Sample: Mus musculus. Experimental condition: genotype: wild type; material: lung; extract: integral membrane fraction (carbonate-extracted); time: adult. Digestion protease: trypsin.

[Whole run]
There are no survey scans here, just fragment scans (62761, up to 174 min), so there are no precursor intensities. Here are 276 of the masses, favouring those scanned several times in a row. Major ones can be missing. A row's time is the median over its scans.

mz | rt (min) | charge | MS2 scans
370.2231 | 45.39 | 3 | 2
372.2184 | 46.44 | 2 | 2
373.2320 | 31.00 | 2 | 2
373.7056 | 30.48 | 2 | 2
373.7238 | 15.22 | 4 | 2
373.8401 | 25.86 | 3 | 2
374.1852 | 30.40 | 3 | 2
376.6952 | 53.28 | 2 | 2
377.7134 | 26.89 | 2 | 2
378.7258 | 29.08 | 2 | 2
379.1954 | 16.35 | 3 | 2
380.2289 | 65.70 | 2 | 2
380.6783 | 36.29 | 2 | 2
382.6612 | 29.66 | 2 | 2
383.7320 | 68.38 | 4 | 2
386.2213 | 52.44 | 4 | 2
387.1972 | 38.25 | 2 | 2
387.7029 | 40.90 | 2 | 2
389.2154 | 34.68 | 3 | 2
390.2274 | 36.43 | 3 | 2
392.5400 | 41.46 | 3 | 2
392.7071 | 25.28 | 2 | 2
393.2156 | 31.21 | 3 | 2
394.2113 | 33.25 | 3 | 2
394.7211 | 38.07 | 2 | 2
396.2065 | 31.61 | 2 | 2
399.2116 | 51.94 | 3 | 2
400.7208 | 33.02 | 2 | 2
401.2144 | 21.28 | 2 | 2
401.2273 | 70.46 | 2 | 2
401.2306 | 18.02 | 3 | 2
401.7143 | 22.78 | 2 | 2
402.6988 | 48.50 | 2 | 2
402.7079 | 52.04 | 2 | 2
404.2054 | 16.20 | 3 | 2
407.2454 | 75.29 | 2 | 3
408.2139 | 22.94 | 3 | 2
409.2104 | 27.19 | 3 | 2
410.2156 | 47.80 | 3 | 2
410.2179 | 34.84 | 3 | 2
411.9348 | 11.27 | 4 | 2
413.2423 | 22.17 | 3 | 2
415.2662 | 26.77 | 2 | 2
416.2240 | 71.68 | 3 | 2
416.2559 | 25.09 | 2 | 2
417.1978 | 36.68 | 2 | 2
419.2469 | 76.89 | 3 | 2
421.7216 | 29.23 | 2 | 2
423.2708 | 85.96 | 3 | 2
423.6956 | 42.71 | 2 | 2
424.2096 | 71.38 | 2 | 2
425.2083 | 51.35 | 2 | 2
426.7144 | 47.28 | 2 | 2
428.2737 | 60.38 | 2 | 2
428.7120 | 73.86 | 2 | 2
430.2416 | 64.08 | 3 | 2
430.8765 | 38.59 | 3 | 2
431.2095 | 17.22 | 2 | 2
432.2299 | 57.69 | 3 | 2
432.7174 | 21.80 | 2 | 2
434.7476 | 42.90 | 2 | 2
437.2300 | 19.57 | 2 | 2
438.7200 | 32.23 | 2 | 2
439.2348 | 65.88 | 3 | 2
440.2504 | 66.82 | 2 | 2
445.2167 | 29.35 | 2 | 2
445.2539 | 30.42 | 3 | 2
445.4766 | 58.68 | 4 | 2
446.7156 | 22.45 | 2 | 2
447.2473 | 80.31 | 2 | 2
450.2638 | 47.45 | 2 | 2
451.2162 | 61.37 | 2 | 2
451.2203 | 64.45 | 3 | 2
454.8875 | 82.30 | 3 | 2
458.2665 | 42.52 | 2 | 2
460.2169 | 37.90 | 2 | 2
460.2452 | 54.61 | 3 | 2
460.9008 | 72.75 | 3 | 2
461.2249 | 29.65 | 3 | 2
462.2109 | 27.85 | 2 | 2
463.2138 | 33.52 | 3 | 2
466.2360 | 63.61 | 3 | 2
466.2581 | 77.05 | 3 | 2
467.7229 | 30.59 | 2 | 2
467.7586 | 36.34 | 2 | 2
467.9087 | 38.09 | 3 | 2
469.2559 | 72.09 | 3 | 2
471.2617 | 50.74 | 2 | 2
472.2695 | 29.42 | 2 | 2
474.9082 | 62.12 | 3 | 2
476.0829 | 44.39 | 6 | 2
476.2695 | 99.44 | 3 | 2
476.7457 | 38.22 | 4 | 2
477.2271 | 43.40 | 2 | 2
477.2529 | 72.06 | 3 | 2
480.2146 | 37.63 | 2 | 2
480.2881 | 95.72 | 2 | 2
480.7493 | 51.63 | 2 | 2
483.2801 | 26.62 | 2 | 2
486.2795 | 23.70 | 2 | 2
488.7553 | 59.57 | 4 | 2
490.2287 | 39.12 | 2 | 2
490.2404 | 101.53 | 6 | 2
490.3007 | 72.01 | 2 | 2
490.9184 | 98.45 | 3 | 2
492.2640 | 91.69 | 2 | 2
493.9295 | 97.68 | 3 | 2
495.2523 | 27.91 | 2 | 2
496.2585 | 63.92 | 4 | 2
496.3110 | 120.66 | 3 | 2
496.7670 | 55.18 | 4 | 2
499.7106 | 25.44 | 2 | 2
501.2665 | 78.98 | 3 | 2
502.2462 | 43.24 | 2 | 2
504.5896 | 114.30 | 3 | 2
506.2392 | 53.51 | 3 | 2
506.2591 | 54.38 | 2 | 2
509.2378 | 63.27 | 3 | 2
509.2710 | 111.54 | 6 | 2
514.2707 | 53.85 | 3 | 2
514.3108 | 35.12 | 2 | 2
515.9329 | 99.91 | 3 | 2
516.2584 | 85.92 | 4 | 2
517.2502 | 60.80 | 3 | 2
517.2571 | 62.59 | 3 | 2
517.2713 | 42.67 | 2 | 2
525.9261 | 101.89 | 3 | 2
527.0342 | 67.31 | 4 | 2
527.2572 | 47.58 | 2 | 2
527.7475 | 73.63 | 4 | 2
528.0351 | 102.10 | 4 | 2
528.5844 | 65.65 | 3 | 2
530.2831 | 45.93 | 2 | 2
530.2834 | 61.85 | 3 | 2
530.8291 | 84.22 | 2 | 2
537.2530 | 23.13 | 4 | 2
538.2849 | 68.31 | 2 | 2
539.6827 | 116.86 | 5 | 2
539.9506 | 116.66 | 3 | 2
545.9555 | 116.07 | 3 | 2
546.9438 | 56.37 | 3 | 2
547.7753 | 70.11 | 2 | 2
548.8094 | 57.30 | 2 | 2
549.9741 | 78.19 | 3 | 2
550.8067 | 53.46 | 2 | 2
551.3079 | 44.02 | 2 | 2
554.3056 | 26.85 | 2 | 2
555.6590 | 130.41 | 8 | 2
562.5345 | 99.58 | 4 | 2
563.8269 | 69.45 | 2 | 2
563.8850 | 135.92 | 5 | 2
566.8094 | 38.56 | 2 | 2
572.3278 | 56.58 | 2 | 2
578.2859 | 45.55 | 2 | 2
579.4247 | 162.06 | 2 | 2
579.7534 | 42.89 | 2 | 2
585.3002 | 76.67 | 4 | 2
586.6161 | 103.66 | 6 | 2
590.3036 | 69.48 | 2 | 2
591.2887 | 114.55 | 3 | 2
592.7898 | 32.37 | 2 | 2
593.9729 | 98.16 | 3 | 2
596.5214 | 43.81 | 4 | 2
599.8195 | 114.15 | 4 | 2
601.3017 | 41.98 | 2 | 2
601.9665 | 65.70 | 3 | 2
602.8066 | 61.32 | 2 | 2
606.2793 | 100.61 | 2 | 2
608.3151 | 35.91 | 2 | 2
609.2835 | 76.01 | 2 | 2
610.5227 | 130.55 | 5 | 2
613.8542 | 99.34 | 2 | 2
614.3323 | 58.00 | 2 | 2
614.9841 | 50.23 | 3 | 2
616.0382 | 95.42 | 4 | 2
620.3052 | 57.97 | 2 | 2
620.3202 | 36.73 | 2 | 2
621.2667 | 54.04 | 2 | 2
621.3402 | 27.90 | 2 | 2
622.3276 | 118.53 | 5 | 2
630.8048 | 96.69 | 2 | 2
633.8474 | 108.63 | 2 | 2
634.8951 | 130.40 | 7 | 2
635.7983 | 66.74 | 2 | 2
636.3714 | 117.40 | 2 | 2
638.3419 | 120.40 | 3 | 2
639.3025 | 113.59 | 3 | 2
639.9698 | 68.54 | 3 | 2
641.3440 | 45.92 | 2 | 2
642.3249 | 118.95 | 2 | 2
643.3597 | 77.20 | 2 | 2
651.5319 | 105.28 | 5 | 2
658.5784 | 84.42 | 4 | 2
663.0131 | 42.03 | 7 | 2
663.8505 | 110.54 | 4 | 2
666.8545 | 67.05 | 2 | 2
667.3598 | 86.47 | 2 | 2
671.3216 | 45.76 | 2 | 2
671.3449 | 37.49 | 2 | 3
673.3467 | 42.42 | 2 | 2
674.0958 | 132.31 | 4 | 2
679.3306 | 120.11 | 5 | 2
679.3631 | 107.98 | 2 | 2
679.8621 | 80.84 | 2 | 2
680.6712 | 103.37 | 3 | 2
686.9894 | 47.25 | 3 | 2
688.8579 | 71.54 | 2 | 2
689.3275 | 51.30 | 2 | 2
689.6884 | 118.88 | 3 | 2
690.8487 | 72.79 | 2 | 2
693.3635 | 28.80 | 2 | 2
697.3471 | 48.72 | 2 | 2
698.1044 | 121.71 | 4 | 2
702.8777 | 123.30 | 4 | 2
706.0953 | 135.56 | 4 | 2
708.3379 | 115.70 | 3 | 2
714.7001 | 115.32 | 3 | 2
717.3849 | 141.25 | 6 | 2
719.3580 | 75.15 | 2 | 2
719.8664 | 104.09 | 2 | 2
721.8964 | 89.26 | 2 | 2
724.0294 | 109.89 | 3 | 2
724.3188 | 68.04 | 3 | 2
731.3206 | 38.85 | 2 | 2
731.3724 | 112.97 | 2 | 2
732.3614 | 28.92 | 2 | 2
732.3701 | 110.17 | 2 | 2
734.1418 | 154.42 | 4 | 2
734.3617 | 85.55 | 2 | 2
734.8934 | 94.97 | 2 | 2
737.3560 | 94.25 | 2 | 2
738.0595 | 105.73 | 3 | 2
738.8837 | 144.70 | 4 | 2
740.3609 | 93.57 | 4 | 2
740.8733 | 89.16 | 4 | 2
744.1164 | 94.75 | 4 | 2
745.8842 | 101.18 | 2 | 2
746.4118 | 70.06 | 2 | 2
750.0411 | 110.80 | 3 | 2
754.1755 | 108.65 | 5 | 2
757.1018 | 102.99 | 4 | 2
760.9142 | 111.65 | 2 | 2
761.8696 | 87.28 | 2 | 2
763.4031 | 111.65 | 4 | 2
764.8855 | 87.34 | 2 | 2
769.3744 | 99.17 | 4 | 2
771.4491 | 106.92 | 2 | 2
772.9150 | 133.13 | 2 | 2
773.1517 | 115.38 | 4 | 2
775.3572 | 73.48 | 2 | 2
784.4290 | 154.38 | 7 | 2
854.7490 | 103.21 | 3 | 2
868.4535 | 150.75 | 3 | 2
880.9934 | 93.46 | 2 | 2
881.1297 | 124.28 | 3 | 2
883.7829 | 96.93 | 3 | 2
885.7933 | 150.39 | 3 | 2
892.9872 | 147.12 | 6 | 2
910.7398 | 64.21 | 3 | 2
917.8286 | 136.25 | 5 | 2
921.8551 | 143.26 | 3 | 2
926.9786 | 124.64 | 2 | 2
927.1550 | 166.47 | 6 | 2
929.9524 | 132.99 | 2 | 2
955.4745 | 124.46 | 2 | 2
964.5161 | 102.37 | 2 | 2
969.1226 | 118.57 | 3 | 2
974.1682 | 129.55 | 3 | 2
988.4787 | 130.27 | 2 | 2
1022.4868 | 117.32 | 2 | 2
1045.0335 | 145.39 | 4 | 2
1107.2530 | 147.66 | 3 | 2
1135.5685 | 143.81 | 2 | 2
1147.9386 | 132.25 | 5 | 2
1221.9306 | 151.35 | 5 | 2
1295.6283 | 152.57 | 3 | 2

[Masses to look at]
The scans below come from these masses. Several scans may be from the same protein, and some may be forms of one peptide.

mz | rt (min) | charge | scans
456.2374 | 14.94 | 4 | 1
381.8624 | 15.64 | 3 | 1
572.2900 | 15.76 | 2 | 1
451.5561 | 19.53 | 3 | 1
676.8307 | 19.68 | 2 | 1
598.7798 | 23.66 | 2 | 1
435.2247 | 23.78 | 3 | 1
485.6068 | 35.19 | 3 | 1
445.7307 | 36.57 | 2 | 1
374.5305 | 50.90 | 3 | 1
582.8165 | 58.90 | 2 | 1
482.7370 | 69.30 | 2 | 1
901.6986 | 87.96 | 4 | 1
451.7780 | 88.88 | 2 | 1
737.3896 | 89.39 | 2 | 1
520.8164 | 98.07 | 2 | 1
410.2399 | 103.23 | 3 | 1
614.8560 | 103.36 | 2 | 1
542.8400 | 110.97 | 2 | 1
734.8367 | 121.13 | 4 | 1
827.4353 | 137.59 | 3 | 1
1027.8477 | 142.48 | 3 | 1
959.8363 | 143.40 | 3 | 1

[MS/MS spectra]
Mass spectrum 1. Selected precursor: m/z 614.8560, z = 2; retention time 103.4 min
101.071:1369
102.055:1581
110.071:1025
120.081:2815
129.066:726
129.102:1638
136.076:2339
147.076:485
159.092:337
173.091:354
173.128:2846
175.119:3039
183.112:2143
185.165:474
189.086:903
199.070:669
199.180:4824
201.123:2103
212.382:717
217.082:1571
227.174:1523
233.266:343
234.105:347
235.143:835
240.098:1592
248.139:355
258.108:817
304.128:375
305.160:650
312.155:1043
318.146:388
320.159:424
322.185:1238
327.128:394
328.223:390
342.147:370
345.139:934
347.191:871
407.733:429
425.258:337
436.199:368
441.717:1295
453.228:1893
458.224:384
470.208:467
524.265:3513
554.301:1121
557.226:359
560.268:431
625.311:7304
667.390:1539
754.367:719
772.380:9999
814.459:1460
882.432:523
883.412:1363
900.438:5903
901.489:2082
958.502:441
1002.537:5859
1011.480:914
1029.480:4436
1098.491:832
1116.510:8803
Best match: LITSFLELHR - high
Assigned peaks: 175.119: y1; 425.258: y3; 554.301: y4; 667.390: y5; 814.459: y6; 407.733: y6^2+; 901.489: y7; 1002.537: y8; 227.174: b2; 328.223: b3; 199.180: a2; 102.055: imm. E; 110.071: imm. H; 120.081: imm. F

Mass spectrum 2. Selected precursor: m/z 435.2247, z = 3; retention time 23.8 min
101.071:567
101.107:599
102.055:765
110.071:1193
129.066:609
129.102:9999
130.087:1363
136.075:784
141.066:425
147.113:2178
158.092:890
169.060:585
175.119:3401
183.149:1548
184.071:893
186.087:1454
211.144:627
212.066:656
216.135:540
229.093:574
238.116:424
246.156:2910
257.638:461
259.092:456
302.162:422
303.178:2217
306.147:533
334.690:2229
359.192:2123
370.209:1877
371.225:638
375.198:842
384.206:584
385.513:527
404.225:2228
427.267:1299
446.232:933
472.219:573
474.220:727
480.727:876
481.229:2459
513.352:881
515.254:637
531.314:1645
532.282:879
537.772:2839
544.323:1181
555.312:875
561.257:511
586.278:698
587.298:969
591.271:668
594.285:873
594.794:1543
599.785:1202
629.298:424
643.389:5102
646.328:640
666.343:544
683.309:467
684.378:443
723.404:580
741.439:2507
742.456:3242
Best match: SKEEIANQTGAR - high
Assigned peaks: 175.119: y1; 246.156: y2; 303.178: y3; 404.225: y4; 532.282: y5; 646.328: y6; 216.135: b2; 474.220: b4; 587.298: b5; 158.092: y1-17; 515.254: y5-17; 257.638: y5-18^2+; 629.298: y6-17; 101.071: imm. Q; 101.107: imm. K; 102.055: imm. E

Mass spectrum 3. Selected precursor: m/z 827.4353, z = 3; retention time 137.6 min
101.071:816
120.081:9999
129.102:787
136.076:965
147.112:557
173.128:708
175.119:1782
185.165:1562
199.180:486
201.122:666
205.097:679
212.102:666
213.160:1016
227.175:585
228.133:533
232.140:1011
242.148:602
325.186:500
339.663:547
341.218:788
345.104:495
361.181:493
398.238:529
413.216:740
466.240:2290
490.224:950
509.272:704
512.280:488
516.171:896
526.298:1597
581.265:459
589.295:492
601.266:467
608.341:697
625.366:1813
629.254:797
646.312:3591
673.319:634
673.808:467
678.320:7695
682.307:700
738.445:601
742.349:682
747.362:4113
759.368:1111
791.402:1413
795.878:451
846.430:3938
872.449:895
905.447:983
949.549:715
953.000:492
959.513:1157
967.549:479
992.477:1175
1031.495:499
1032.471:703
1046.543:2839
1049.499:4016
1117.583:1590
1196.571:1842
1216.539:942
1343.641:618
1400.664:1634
Best match: IVQNAVIQTIGFFGSNLPDYQR - high
Assigned peaks: 175.119: y1; 466.240: y3; 581.265: y4; 678.320: y5; 339.663: y5^2+; 791.402: y6; 905.447: y7; 992.477: y8; 1049.499: y9; 1196.571: y10; 1343.641: y11; 1400.664: y12; 213.160: b2; 341.218: b3; 526.298: b5; 625.366: b6; 738.445: b7; 967.549: b9; 1031.495: y9-18; 1032.471: y9-17; 509.272: b5-17; 608.341: b6-17; 949.549: b9-18; 185.165: a2; 205.097: int(GF); 228.133: int(VQ); 242.148: int(IQ); 325.186: int(NLP); 398.238: int(NAVI); 413.216: int(VQNA); 101.071: imm. Q; 120.081: imm. F; 136.076: imm. Y
Likely interfering peptide: QAADM[+15.9949]ILLDDNFASIVTGVEEGR, charge 3, m/z 827.40; its peaks: 232.140: y2; 361.181: y3; 490.224: y4; 589.295: y5; 646.312: y6; 747.362: y7; 759.368: b7; 846.430: y8; 872.449: b8; 959.513: y9; 1046.543: y10; 1117.583: y11

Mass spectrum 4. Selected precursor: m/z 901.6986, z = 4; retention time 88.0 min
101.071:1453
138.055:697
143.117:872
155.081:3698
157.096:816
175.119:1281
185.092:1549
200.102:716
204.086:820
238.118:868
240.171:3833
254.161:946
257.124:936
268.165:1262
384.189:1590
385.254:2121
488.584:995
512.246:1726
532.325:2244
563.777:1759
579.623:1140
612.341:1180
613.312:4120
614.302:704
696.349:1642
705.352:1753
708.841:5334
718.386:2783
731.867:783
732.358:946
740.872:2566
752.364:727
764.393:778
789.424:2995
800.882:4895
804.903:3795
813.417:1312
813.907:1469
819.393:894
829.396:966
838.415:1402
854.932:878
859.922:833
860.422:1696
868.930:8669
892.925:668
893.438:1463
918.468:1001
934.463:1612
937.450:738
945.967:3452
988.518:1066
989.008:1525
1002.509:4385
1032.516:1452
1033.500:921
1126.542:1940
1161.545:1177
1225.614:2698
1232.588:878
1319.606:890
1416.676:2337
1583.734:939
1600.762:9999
Best match: RPETKPGSTGDVPSAQQPGIPSPSAENEAGEFPLR - high
Assigned peaks: 175.119: y1; 385.254: y3; 532.325: y4; 718.386: y6; 789.424: y7; 918.468: y8; 1032.516: y9; 1161.545: y10; 1232.588: y11; 1416.676: y13; 708.841: y13^2+; 752.364: y14^2+; 1600.762: y15; 800.882: y15^2+; 934.463: y18^2+; 254.161: b2; 612.341: b5; 1126.542: b11; 563.777: b11^2+; 1225.614: b12; 613.312: b12^2+; 705.352: b14^2+; 740.872: b15^2+; 804.903: b16^2+; 868.930: b17^2+; 579.623: b17^3+; 945.967: b19^2+; 1002.509: b20^2+; 1583.734: y15-17; 696.349: b14-18^2+; 731.867: b15-18^2+; 732.358: b15-17^2+; 859.922: b17-18^2+; 860.422: b17-17^2+; 937.450: b19-17^2+; 155.081: int(PG); 157.096: int(PS-28); 185.092: int(PS); 200.102: int(AQ); 257.124: int(QQ); 268.165: int(PGI); 384.189: int(PSAQ); 512.246: int(PSAQQ); 101.071: imm. Q

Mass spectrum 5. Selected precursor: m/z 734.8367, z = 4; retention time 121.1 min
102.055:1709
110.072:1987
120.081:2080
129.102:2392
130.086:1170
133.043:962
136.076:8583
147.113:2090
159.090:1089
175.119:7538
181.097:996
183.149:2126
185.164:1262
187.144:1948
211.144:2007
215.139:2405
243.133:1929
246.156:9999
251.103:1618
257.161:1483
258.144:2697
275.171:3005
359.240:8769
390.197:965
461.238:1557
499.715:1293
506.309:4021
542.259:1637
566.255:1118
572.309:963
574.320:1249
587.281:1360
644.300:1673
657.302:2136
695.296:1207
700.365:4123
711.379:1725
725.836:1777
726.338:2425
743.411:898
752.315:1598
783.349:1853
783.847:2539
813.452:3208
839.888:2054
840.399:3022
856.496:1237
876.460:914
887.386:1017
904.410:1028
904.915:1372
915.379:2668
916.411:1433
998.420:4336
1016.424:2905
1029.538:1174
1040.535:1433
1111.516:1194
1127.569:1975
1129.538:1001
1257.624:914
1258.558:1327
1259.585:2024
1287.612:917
Best match: AELHDEGYTLELDYC[+57.0215]SSLEHLADQK - high
Assigned peaks: 147.113: y1; 275.171: y2; 390.197: y3; 461.238: y4; 574.320: y5; 711.379: y6; 1040.535: y9; 1127.569: y10; 1287.612: y11; 644.300: y11^2+; 725.836: y12^2+; 783.349: y13^2+; 839.888: y14^2+; 904.410: y15^2+; 566.255: b5; 695.296: b6; 752.315: b7; 915.379: b8; 1016.424: b9; 1258.558: b11; 129.102: y1-18; 130.086: y1-17; 257.161: y2-18; 258.144: y2-17; 998.420: b9-18; 499.715: b9-18^2+; 1111.516: b10-18; 887.386: a8; 102.055: imm. E; 110.072: imm. H; 133.043: imm. C(cam); 136.076: imm. Y; 726.338: y12^2+ iso1; 783.847: y13^2+ iso1; 904.915: y15^2+ iso1

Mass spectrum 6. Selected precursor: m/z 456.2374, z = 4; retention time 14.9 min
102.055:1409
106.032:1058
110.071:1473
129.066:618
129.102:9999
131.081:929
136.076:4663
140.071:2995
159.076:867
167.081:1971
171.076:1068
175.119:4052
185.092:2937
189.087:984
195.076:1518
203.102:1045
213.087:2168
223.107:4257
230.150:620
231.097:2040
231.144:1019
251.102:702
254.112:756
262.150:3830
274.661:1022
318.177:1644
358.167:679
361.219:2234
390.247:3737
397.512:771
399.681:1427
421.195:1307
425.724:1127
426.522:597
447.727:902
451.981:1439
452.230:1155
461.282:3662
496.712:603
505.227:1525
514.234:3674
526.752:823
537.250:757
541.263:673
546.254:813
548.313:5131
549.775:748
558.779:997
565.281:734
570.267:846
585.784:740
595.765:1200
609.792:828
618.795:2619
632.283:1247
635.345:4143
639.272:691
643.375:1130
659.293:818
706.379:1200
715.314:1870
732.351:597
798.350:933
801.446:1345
Best match: KTEVKPSSN[+0.9840]GSASSASKR - fairly high
Assigned peaks: 175.119: y1; 390.247: y3; 461.282: y4; 231.144: y4^2+; 548.313: y5; 274.661: y5^2+; 635.345: y6; 318.177: y6^2+; 706.379: y7; 425.724: y9^2+; 526.752: y11^2+; 570.267: y12^2+; 618.795: y13^2+; 565.281: y17^3+; 230.150: b2; 558.779: b11^2+; 609.792: y13-18^2+; 549.775: b11-18^2+; 585.784: b12-17^2+; 451.981: prec-17^4+; 102.055: imm. E; 452.230: prec-17^4+ iso1

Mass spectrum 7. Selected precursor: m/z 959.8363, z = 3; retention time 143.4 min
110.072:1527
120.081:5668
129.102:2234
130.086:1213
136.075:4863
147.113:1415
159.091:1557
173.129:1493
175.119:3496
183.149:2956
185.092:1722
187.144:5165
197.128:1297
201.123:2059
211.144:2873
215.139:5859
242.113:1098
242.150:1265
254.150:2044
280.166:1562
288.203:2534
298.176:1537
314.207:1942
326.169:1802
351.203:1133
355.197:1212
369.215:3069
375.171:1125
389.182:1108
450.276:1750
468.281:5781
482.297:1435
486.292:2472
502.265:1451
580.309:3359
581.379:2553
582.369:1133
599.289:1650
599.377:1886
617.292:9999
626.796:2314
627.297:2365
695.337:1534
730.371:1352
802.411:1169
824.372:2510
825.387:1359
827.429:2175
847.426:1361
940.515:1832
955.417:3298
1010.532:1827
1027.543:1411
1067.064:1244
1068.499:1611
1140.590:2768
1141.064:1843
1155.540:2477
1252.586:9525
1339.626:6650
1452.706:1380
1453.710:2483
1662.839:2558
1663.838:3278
Best match: TIVTALPGSFLDPLLSPSLMEDYELR - high
Assigned peaks: 175.119: y1; 288.203: y2; 580.309: y4; 695.337: y5; 824.372: y6; 955.417: y7; 1068.499: y8; 1155.540: y9; 1252.586: y10; 626.796: y10^2+; 1339.626: y11; 1452.706: y12; 1662.839: y14; 215.139: b2; 314.207: b3; 486.292: b5; 599.377: b6; 197.128: b2-18; 468.281: b5-18; 187.144: a2; 173.129: int(VT-28); 183.149: int(LP-28); 185.092: int(SP); 201.123: int(VT); 211.144: int(LP); 242.113: int(PGS); 280.166: int(LSP-18); 298.176: int(LSP); 326.169: int(LDP); 355.197: int(LPGS); 389.182: int(PGSF); 502.265: int(PGSFL); 617.292: int(PGSFLD); 120.081: imm. F; 136.075: imm. Y; 627.297: y10^2+ iso1; 1663.838: y14 iso1

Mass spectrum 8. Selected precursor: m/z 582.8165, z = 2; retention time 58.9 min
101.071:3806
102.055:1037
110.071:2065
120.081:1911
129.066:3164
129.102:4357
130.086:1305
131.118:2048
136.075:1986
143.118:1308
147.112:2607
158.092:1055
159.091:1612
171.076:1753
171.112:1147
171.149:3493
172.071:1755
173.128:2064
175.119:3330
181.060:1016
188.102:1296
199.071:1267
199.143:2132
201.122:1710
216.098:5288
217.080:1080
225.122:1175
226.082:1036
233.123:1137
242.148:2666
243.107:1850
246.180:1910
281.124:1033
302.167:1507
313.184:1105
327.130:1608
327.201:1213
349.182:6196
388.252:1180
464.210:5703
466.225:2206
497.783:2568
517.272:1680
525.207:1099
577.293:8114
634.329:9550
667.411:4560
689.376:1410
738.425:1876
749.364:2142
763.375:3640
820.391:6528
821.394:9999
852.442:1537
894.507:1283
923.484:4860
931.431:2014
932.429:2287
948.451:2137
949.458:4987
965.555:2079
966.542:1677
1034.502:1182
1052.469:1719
Best match: IQAYTAELQK - high
Assigned peaks: 147.112: y1; 388.252: y3; 689.376: y6; 852.442: y7; 923.484: y8; 242.148: b2; 313.184: b3; 577.293: b5; 129.102: y1-18; 130.086: y1-17; 1034.502: y9-17; 517.272: y9-18^2+; 225.122: b2-17; 101.071: imm. Q; 102.055: imm. E; 136.075: imm. Y
Likely interfering peptide: TNQGWLDSSR, charge 2, m/z 582.28; its peaks: 175.119: y1; 216.098: b2; 349.182: y3; 464.210: y4; 820.391: y7; 948.451: y8

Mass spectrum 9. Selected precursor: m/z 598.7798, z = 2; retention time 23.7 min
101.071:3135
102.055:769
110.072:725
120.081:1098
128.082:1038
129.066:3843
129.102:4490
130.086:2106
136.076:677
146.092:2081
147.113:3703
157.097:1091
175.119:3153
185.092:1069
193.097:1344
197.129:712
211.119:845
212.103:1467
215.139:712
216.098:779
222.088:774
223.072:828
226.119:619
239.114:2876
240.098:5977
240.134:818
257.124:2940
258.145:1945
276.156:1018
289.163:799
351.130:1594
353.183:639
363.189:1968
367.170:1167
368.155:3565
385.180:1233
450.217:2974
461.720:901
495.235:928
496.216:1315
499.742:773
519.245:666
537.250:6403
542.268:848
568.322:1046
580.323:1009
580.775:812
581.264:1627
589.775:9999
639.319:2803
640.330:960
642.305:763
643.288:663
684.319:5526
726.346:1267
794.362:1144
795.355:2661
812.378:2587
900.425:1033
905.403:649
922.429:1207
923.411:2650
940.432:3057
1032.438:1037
Best match: QQQQFSSSEK - high
Assigned peaks: 147.113: y1; 276.156: y2; 363.189: y3; 450.217: y4; 537.250: y5; 684.319: y6; 812.378: y7; 940.432: y8; 257.124: b2; 385.180: b3; 129.102: y1-18; 130.086: y1-17; 258.145: y2-18; 519.245: y5-18; 794.362: y7-18; 795.355: y7-17; 922.429: y8-18; 923.411: y8-17; 461.720: y8-18^2+; 239.114: b2-18; 240.098: b2-17; 367.170: b3-18; 368.155: b3-17; 495.235: b4-18; 496.216: b4-17; 642.305: b5-18; 643.288: b5-17; 1032.438: b9-18; 101.071: a1; 589.775: prec-18^2+; 102.055: imm. E; 120.081: imm. F

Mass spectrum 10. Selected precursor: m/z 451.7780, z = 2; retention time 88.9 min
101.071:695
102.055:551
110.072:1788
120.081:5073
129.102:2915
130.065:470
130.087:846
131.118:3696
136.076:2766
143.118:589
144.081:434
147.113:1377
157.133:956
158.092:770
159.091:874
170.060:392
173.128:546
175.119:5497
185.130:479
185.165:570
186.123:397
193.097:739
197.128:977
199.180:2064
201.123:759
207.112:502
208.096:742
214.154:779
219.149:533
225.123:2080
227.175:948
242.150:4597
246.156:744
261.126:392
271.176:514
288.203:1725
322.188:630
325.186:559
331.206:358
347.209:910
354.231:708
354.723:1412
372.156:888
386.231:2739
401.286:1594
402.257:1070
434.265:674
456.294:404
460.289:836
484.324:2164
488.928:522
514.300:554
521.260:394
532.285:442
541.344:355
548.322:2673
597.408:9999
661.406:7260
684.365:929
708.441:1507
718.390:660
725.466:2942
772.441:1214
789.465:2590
Best match: IQIM[+15.9949]LLR - high
Assigned peaks: 175.119: y1; 288.203: y2; 401.286: y3; 548.322: y4; 661.406: y5; 331.206: y5^2+; 789.465: y6; 242.150: b2; 158.092: y1-17; 271.176: y2-17; 484.324: y4-64; 597.408: y5-64; 725.466: y6-64; 772.441: y6-17; 225.123: b2-17; 214.154: a2; 101.071: imm. Q

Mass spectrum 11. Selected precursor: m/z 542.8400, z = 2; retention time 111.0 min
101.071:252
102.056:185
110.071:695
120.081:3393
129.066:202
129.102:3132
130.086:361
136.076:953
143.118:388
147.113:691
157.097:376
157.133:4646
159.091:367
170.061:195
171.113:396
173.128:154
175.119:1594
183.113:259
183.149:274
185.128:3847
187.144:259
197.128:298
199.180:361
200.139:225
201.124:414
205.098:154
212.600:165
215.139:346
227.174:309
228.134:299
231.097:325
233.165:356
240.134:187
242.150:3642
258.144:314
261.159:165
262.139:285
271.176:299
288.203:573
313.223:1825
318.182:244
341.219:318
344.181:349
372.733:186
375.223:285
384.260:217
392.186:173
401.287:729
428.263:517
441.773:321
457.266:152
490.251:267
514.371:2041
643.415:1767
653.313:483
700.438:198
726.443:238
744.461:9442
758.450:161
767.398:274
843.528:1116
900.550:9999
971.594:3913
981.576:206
Best match: no confident match

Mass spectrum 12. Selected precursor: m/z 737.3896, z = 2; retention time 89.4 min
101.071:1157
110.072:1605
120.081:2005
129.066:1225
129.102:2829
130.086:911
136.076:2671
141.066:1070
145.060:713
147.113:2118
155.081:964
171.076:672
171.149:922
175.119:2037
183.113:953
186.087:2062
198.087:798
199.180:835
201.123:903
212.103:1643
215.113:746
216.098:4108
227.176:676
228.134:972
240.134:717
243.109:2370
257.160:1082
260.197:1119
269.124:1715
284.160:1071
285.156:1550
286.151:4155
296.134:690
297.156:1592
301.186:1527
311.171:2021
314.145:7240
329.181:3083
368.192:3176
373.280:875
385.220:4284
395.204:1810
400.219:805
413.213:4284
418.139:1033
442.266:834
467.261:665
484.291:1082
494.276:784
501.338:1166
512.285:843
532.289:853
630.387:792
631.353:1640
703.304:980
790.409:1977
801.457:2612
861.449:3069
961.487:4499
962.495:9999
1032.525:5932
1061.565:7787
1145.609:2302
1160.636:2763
Best match: GAGGAVVTAC[+57.0215]EQLLK - high
Assigned peaks: 147.113: y1; 260.197: y2; 373.280: y3; 501.338: y4; 630.387: y5; 790.409: y6; 861.449: y7; 962.495: y8; 1061.565: y9; 1160.636: y10; 129.066: b2; 186.087: b3; 243.109: b4; 314.145: b5; 413.213: b6; 512.285: b7; 129.102: y1-18; 130.086: y1-17; 296.134: b5-18; 395.204: b6-18; 494.276: b7-18; 101.071: a2; 215.113: a4; 286.151: a5; 385.220: a6; 484.291: a7; 183.113: int(VT-18); 199.180: int(LL-28); 201.123: int(VT); 227.176: int(LL); 228.134: int(GAV); 285.156: int(GGAV); 418.139: int(C[+57.0215]EQ)

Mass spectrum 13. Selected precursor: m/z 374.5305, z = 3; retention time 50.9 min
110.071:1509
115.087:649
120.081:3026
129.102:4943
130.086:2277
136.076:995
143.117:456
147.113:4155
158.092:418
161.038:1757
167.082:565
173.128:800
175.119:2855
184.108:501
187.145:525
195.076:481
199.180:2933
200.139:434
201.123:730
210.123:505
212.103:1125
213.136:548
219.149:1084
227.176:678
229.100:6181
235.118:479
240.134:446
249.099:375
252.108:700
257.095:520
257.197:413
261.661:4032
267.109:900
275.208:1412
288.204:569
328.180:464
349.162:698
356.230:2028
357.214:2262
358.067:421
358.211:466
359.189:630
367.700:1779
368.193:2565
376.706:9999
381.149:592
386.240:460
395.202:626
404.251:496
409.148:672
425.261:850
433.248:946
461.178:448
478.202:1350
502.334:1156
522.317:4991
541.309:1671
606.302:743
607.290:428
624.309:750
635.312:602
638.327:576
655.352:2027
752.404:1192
Best match: unidentified

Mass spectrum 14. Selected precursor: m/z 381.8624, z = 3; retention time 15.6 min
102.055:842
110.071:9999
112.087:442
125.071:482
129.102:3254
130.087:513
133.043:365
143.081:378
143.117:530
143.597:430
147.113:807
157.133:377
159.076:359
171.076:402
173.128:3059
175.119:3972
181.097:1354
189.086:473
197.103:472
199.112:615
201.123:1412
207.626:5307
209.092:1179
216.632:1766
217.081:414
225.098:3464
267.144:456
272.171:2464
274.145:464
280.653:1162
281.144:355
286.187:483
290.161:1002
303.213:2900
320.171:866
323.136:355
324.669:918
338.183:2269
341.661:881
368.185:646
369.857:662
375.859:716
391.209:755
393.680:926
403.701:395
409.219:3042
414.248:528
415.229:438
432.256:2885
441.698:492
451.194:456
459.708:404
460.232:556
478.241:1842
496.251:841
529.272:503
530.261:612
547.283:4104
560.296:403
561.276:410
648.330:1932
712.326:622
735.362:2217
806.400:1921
Best match: HSLASTDEKR - high
Assigned peaks: 175.119: y1; 303.213: y2; 432.256: y3; 216.632: y3^2+; 547.283: y4; 274.145: y4^2+; 648.330: y5; 324.669: y5^2+; 735.362: y6; 368.185: y6^2+; 806.400: y7; 403.701: y7^2+; 225.098: b2; 338.183: b3; 409.219: b4; 496.251: b5; 712.326: b7; 286.187: y2-17; 143.597: y2-17^2+; 414.248: y3-18; 415.229: y3-17; 207.626: y3-18^2+; 529.272: y4-18; 530.261: y4-17; 320.171: b3-18; 391.209: b4-18; 478.241: b5-18; 197.103: a2; 375.859: prec-18^3+; 159.076: int(AS); 171.076: int(ST-18); 173.128: int(SL-28); 189.086: int(ST); 201.123: int(SL); 217.081: int(TD); 102.055: imm. E; 110.071: imm. H; 112.087: imm. R-17

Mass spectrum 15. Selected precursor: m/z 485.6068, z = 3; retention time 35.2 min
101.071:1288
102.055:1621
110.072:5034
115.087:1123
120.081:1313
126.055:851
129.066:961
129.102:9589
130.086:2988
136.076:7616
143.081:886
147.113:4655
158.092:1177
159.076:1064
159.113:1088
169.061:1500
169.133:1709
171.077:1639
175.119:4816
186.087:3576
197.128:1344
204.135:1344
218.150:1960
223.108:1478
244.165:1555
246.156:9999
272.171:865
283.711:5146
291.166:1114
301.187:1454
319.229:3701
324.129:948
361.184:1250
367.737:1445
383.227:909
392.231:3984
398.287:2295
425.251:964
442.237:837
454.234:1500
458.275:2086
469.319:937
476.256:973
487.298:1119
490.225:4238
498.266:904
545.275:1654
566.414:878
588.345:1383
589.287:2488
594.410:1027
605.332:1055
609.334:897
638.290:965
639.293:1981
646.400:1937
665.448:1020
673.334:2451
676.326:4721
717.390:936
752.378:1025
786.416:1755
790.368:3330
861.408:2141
Best match: RLKPVANSVEDAR - high
Assigned peaks: 175.119: y1; 246.156: y2; 361.184: y3; 490.225: y4; 589.287: y5; 676.326: y6; 790.368: y7; 861.408: y8; 398.287: b3; 594.410: b5; 665.448: b6; 605.332: b11^2+; 158.092: y1-17; 425.251: b8-17^2+; 566.414: a5; 102.055: imm. E
Likely interfering peptide: GQIGAPM[+15.9949]PGK, charge 2, m/z 486.25; its peaks: 147.113: y1; 186.087: b2; 204.135: y2; 301.187: y3; 545.275: y5; 673.334: y7; 786.416: y8

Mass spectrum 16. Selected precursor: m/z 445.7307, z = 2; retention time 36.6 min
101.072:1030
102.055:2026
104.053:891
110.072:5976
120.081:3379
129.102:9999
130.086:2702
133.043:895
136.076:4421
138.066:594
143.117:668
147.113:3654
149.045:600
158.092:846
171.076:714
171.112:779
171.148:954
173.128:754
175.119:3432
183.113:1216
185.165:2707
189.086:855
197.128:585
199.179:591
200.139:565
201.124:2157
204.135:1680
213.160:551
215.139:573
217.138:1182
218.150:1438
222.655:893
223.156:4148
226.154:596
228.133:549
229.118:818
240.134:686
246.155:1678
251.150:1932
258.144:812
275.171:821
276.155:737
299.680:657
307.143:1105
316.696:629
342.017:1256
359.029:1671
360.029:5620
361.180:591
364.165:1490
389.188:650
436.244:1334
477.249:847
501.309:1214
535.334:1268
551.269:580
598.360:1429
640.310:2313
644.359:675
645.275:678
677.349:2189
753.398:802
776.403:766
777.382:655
Best match: HIYLGC[+57.0215]K - high
Assigned peaks: 147.113: y1; 307.143: y2; 364.165: y3; 477.249: y4; 640.310: y5; 753.398: y6; 251.150: b2; 129.102: y1-18; 130.086: y1-17; 223.156: a2; 110.072: imm. H; 133.043: imm. C(cam); 136.076: imm. Y

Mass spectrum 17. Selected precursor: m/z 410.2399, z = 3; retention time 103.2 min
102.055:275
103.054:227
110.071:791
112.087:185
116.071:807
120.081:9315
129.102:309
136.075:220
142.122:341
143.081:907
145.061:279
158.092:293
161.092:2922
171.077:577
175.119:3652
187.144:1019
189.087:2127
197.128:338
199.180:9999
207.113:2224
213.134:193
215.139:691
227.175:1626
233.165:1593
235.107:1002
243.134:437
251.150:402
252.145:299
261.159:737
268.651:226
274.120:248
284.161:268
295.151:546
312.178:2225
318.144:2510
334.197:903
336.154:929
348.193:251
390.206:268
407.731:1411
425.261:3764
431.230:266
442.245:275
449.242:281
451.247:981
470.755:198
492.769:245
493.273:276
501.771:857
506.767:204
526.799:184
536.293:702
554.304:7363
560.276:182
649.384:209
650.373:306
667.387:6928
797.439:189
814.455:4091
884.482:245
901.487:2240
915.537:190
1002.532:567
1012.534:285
The same neutral mass as scan 1, at another charge and at about the same time. Recurring here: that scan's y1, y3, y4, y5, y6, y6^2+, y7 and y8.
Best match: LITSFLELHR - high
Assigned peaks: 175.119: y1; 312.178: y2; 425.261: y3; 213.134: y3^2+; 554.304: y4; 667.387: y5; 334.197: y5^2+; 814.455: y6; 407.731: y6^2+; 901.487: y7; 451.247: y7^2+; 1002.532: y8; 501.771: y8^2+; 227.175: b2; 158.092: y1-17; 295.151: y2-17; 536.293: y4-18; 268.651: y4-18^2+; 442.245: y7-18^2+; 492.769: y8-18^2+; 199.180: a2; 161.092: int(TS-28); 171.077: int(TS-18); 187.144: int(IT-28); 189.087: int(TS); 197.128: int(IT-18); 207.113: int(SF-28); 215.139: int(IT); 233.165: int(FL-28); 235.107: int(SF); 243.134: int(LE); 251.150: int(LH); 261.159: int(FL); 318.144: int(TSF-18); 336.154: int(TSF); 348.193: int(SFL); 449.242: int(ITSF); 493.273: int(LELH); 102.055: imm. E; 110.071: imm. H; 112.087: imm. R-17; 120.081: imm. F

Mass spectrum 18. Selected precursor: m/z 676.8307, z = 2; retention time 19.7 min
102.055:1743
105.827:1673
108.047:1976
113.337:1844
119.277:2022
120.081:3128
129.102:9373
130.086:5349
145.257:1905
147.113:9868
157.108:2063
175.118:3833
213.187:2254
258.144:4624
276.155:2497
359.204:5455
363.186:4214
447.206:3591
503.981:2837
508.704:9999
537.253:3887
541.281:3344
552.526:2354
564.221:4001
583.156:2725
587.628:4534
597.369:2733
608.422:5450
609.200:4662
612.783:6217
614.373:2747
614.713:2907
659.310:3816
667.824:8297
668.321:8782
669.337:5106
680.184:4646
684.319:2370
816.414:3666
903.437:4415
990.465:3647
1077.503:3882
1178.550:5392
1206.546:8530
Compared with scan 9, this peptide measures about 156.10 Da heavier. Recurring here: that scan's y1, y2, y3, y5 and y6. Moved by the same mass: that scan's b3 to 541.281 (b4 here).
Best match: RQQQQFSSSEK - high
Assigned peaks: 147.113: y1; 276.155: y2; 363.186: y3; 537.253: y5; 684.319: y6; 541.281: b4; 669.337: b5; 816.414: b6; 903.437: b7; 990.465: b8; 1077.503: b9; 1206.546: b10; 129.102: y1-18; 130.086: y1-17; 258.144: y2-18; 1178.550: y10-18; 667.824: prec-18^2+; 668.321: prec-17^2+; 102.055: imm. E; 120.081: imm. F

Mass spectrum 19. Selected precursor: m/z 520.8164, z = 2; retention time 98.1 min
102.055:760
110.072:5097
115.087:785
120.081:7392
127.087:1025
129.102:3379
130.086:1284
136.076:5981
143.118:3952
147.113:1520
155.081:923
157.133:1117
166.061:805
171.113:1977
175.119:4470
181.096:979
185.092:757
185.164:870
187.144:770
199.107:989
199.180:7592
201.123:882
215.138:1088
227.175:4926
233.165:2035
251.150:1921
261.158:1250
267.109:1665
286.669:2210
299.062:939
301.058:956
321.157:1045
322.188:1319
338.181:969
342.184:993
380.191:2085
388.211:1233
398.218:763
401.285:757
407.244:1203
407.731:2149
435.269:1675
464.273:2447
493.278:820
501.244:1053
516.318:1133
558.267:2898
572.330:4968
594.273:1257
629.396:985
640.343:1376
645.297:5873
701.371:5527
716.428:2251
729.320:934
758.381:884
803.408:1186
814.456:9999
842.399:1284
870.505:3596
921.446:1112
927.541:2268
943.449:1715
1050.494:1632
Best match: ILLEHIFR - high
Assigned peaks: 175.119: y1; 322.188: y2; 435.269: y3; 572.330: y4; 286.669: y4^2+; 701.371: y5; 814.456: y6; 407.731: y6^2+; 927.541: y7; 464.273: y7^2+; 227.175: b2; 342.184: y5-18^2+; 199.180: a2; 233.165: int(IF-28); 251.150: int(HI); 261.158: int(IF); 267.109: int(EH); 380.191: int(LEH); 398.218: int(HIF); 493.278: int(LLEH); 102.055: imm. E; 110.072: imm. H; 120.081: imm. F

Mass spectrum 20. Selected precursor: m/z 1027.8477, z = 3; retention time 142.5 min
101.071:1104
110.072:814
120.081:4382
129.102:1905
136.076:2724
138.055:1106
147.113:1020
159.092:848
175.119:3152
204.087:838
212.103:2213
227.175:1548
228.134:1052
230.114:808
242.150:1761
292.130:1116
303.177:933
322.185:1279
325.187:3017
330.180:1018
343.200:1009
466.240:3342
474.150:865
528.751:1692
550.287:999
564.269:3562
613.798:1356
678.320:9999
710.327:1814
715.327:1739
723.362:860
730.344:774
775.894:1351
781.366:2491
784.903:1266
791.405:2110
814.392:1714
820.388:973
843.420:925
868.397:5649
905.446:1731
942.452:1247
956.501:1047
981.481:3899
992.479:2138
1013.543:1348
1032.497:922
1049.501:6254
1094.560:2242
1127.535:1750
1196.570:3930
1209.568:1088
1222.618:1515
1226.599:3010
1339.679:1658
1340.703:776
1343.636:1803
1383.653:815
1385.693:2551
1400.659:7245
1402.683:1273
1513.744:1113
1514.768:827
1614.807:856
Compared with scan 3, the neutral mass is about 601.24 Da heavier. The peaks in common include that scan's y5, y6, y7, y8, y9, y10, y11 and y12. Moved by the same mass: scan 3's b2 to 814.392 (b7 here), b3 to 942.452 (b8 here), b5 to 1127.535 (b10 here), b6 to 1226.599 (b11 here), b7 to 1339.679 (b12 here).
Best match: DNDEKIVQNAVIQTIGFFGSNLPDYQR - high
Assigned peaks: 175.119: y1; 303.177: y2; 466.240: y3; 678.320: y5; 791.405: y6; 905.446: y7; 992.479: y8; 1049.501: y9; 1196.570: y10; 1343.636: y11; 1400.659: y12; 1513.744: y13; 474.150: b4; 715.327: b6; 814.392: b7; 942.452: b8; 528.751: b9^2+; 1127.535: b10; 564.269: b10^2+; 1226.599: b11; 613.798: b11^2+; 1339.679: b12; 784.903: b14^2+; 1209.568: b11-17; 775.894: b14-18^2+; 212.103: int(QT-18); 228.134: int(VQ); 230.114: int(QT); 242.150: int(IQ); 292.130: int(YQ); 325.187: int(NLP); 343.200: int(IQT); 101.071: imm. Q; 120.081: imm. F; 136.076: imm. Y

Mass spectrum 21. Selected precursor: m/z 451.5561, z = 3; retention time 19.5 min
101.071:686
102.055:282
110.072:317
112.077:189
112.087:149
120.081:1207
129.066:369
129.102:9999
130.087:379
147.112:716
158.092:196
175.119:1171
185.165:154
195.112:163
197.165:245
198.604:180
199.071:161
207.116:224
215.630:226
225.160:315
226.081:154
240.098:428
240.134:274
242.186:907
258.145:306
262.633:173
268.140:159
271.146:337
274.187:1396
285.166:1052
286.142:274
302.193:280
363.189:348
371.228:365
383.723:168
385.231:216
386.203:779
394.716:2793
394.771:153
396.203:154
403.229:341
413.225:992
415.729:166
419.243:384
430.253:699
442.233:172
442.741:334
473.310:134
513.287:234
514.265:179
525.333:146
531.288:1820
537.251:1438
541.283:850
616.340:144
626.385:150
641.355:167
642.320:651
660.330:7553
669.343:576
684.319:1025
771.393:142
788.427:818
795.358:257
Same neutral mass as scan 18, in a different charge state and at about the same time. The peaks in common include scan 18's b4, b5, y1, y3, y5 and y6.
Best match: RQQQQFSSSEK - high
Assigned peaks: 147.112: y1; 363.189: y3; 537.251: y5; 684.319: y6; 285.166: b2; 413.225: b3; 207.116: b3^2+; 541.283: b4; 271.146: b4^2+; 669.343: b5; 129.102: y1-18; 130.087: y1-17; 258.145: y2-18; 795.358: y7-17; 268.140: b2-17; 396.203: b3-17; 198.604: b3-17^2+; 262.633: b4-17^2+; 385.231: a3; 513.287: a4; 101.071: imm. Q; 102.055: imm. E; 112.087: imm. R-17; 120.081: imm. F

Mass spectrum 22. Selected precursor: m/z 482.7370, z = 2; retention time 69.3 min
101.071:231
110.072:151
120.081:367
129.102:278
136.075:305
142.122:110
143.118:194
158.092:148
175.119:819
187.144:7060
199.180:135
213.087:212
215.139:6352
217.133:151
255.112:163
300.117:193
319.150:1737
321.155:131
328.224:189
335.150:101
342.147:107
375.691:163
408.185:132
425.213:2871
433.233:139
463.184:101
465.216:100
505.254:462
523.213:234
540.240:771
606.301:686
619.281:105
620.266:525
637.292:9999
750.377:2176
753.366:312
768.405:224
Best match: NPFTGLC[+57.0215]R - fairly high
Assigned peaks: 175.119: y1; 335.150: y2; 505.254: y4; 606.301: y5; 753.366: y6; 158.092: y1-17; 342.147: b3-17; 120.081: imm. F
Likely interfering peptide: TLIPDSYR, charge 2, m/z 482.76; its peaks: 215.139: b2; 328.224: b3; 425.213: y3; 540.240: y4; 637.292: y5; 750.377: y6

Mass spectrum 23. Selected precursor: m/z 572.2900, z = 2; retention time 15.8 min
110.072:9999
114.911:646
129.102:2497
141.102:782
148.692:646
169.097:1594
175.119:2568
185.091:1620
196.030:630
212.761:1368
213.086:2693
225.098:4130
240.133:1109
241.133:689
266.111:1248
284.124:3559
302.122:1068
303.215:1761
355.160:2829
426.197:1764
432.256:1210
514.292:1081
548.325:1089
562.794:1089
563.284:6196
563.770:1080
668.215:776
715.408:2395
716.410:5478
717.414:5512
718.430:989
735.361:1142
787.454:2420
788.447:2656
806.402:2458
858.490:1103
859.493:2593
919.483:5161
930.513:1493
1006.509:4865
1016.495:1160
Same neutral mass as scan 14, at another charge and at about the same time. Shared peaks include scan 14's b2, y1, y2, y3, y6 and y7.
Best match: HSLASTDEKR - high
Assigned peaks: 175.119: y1; 303.215: y2; 432.256: y3; 735.361: y6; 806.402: y7; 919.483: y8; 1006.509: y9; 225.098: b2; 563.284: prec-18^2+; 110.072: imm. H

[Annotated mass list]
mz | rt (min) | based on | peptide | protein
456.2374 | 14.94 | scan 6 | KTEVKPSSN[+0.9840]GSASSASKR | Tmem38b
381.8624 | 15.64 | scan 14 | HSLASTDEKR | Lrp1
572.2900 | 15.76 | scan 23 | HSLASTDEKR | Lrp1
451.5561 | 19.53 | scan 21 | RQQQQFSSSEK | Tmem38b
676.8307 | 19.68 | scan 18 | RQQQQFSSSEK | Tmem38b
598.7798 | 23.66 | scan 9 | QQQQFSSSEK | Tmem38b
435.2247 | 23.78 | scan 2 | SKEEIANQTGAR | Rtkn2
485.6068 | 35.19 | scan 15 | RLKPVANSVEDAR | Rftn1
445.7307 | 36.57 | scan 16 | HIYLGC[+57.0215]K | Efr3a
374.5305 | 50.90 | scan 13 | unassigned | -
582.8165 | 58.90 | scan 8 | IQAYTAELQK | Rtkn2
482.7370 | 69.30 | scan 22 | NPFTGLC[+57.0215]R | Daglb
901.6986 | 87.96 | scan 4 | RPETKPGSTGDVPSAQQPGIPSPSAENEAGEFPLR | Rftn1
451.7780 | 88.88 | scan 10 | IQIM[+15.9949]LLR | Efr3a
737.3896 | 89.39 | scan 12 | GAGGAVVTAC[+57.0215]EQLLK | Tmem38b
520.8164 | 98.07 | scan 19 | ILLEHIFR | Rftn1
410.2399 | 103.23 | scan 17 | LITSFLELHR | Cybc1
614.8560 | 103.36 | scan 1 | LITSFLELHR | Cybc1
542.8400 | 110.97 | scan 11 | unassigned | -
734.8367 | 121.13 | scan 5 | AELHDEGYTLELDYC[+57.0215]SSLEHLADQK | Rftn1
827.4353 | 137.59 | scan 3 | IVQNAVIQTIGFFGSNLPDYQR | Efr3a
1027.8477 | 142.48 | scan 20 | DNDEKIVQNAVIQTIGFFGSNLPDYQR | Efr3a
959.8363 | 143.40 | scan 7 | TIVTALPGSFLDPLLSPSLMEDYELR | Efr3a

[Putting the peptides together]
- Scans 2 and 8: 2 peptides of Rhotekin-2 (Rtkn2, Q14B46). These scans cover residues 58-79 of its 604 residues.
- Scans 3, 7, 10, 16 and 20: 5 peptides of Protein EFR3 homolog A (Efr3a, Q8BG67). These scans cover residues 370-396, 430-436, 449-474 and 531-537 of its 819 residues.
- Scans 4, 5, 15 and 19: 4 peptides of Raftlin (Rftn1, Q6A0D4). These scans cover residues 95-102, 115-139, 176-188 and 220-254 of its 554 residues.
- Scans 6, 9, 12, 18 and 21: 4 peptides of Trimeric intracellular cation channel type B (Tmem38b, Q9DAV9). These scans cover residues 152-166 and 248-276 of its 292 residues.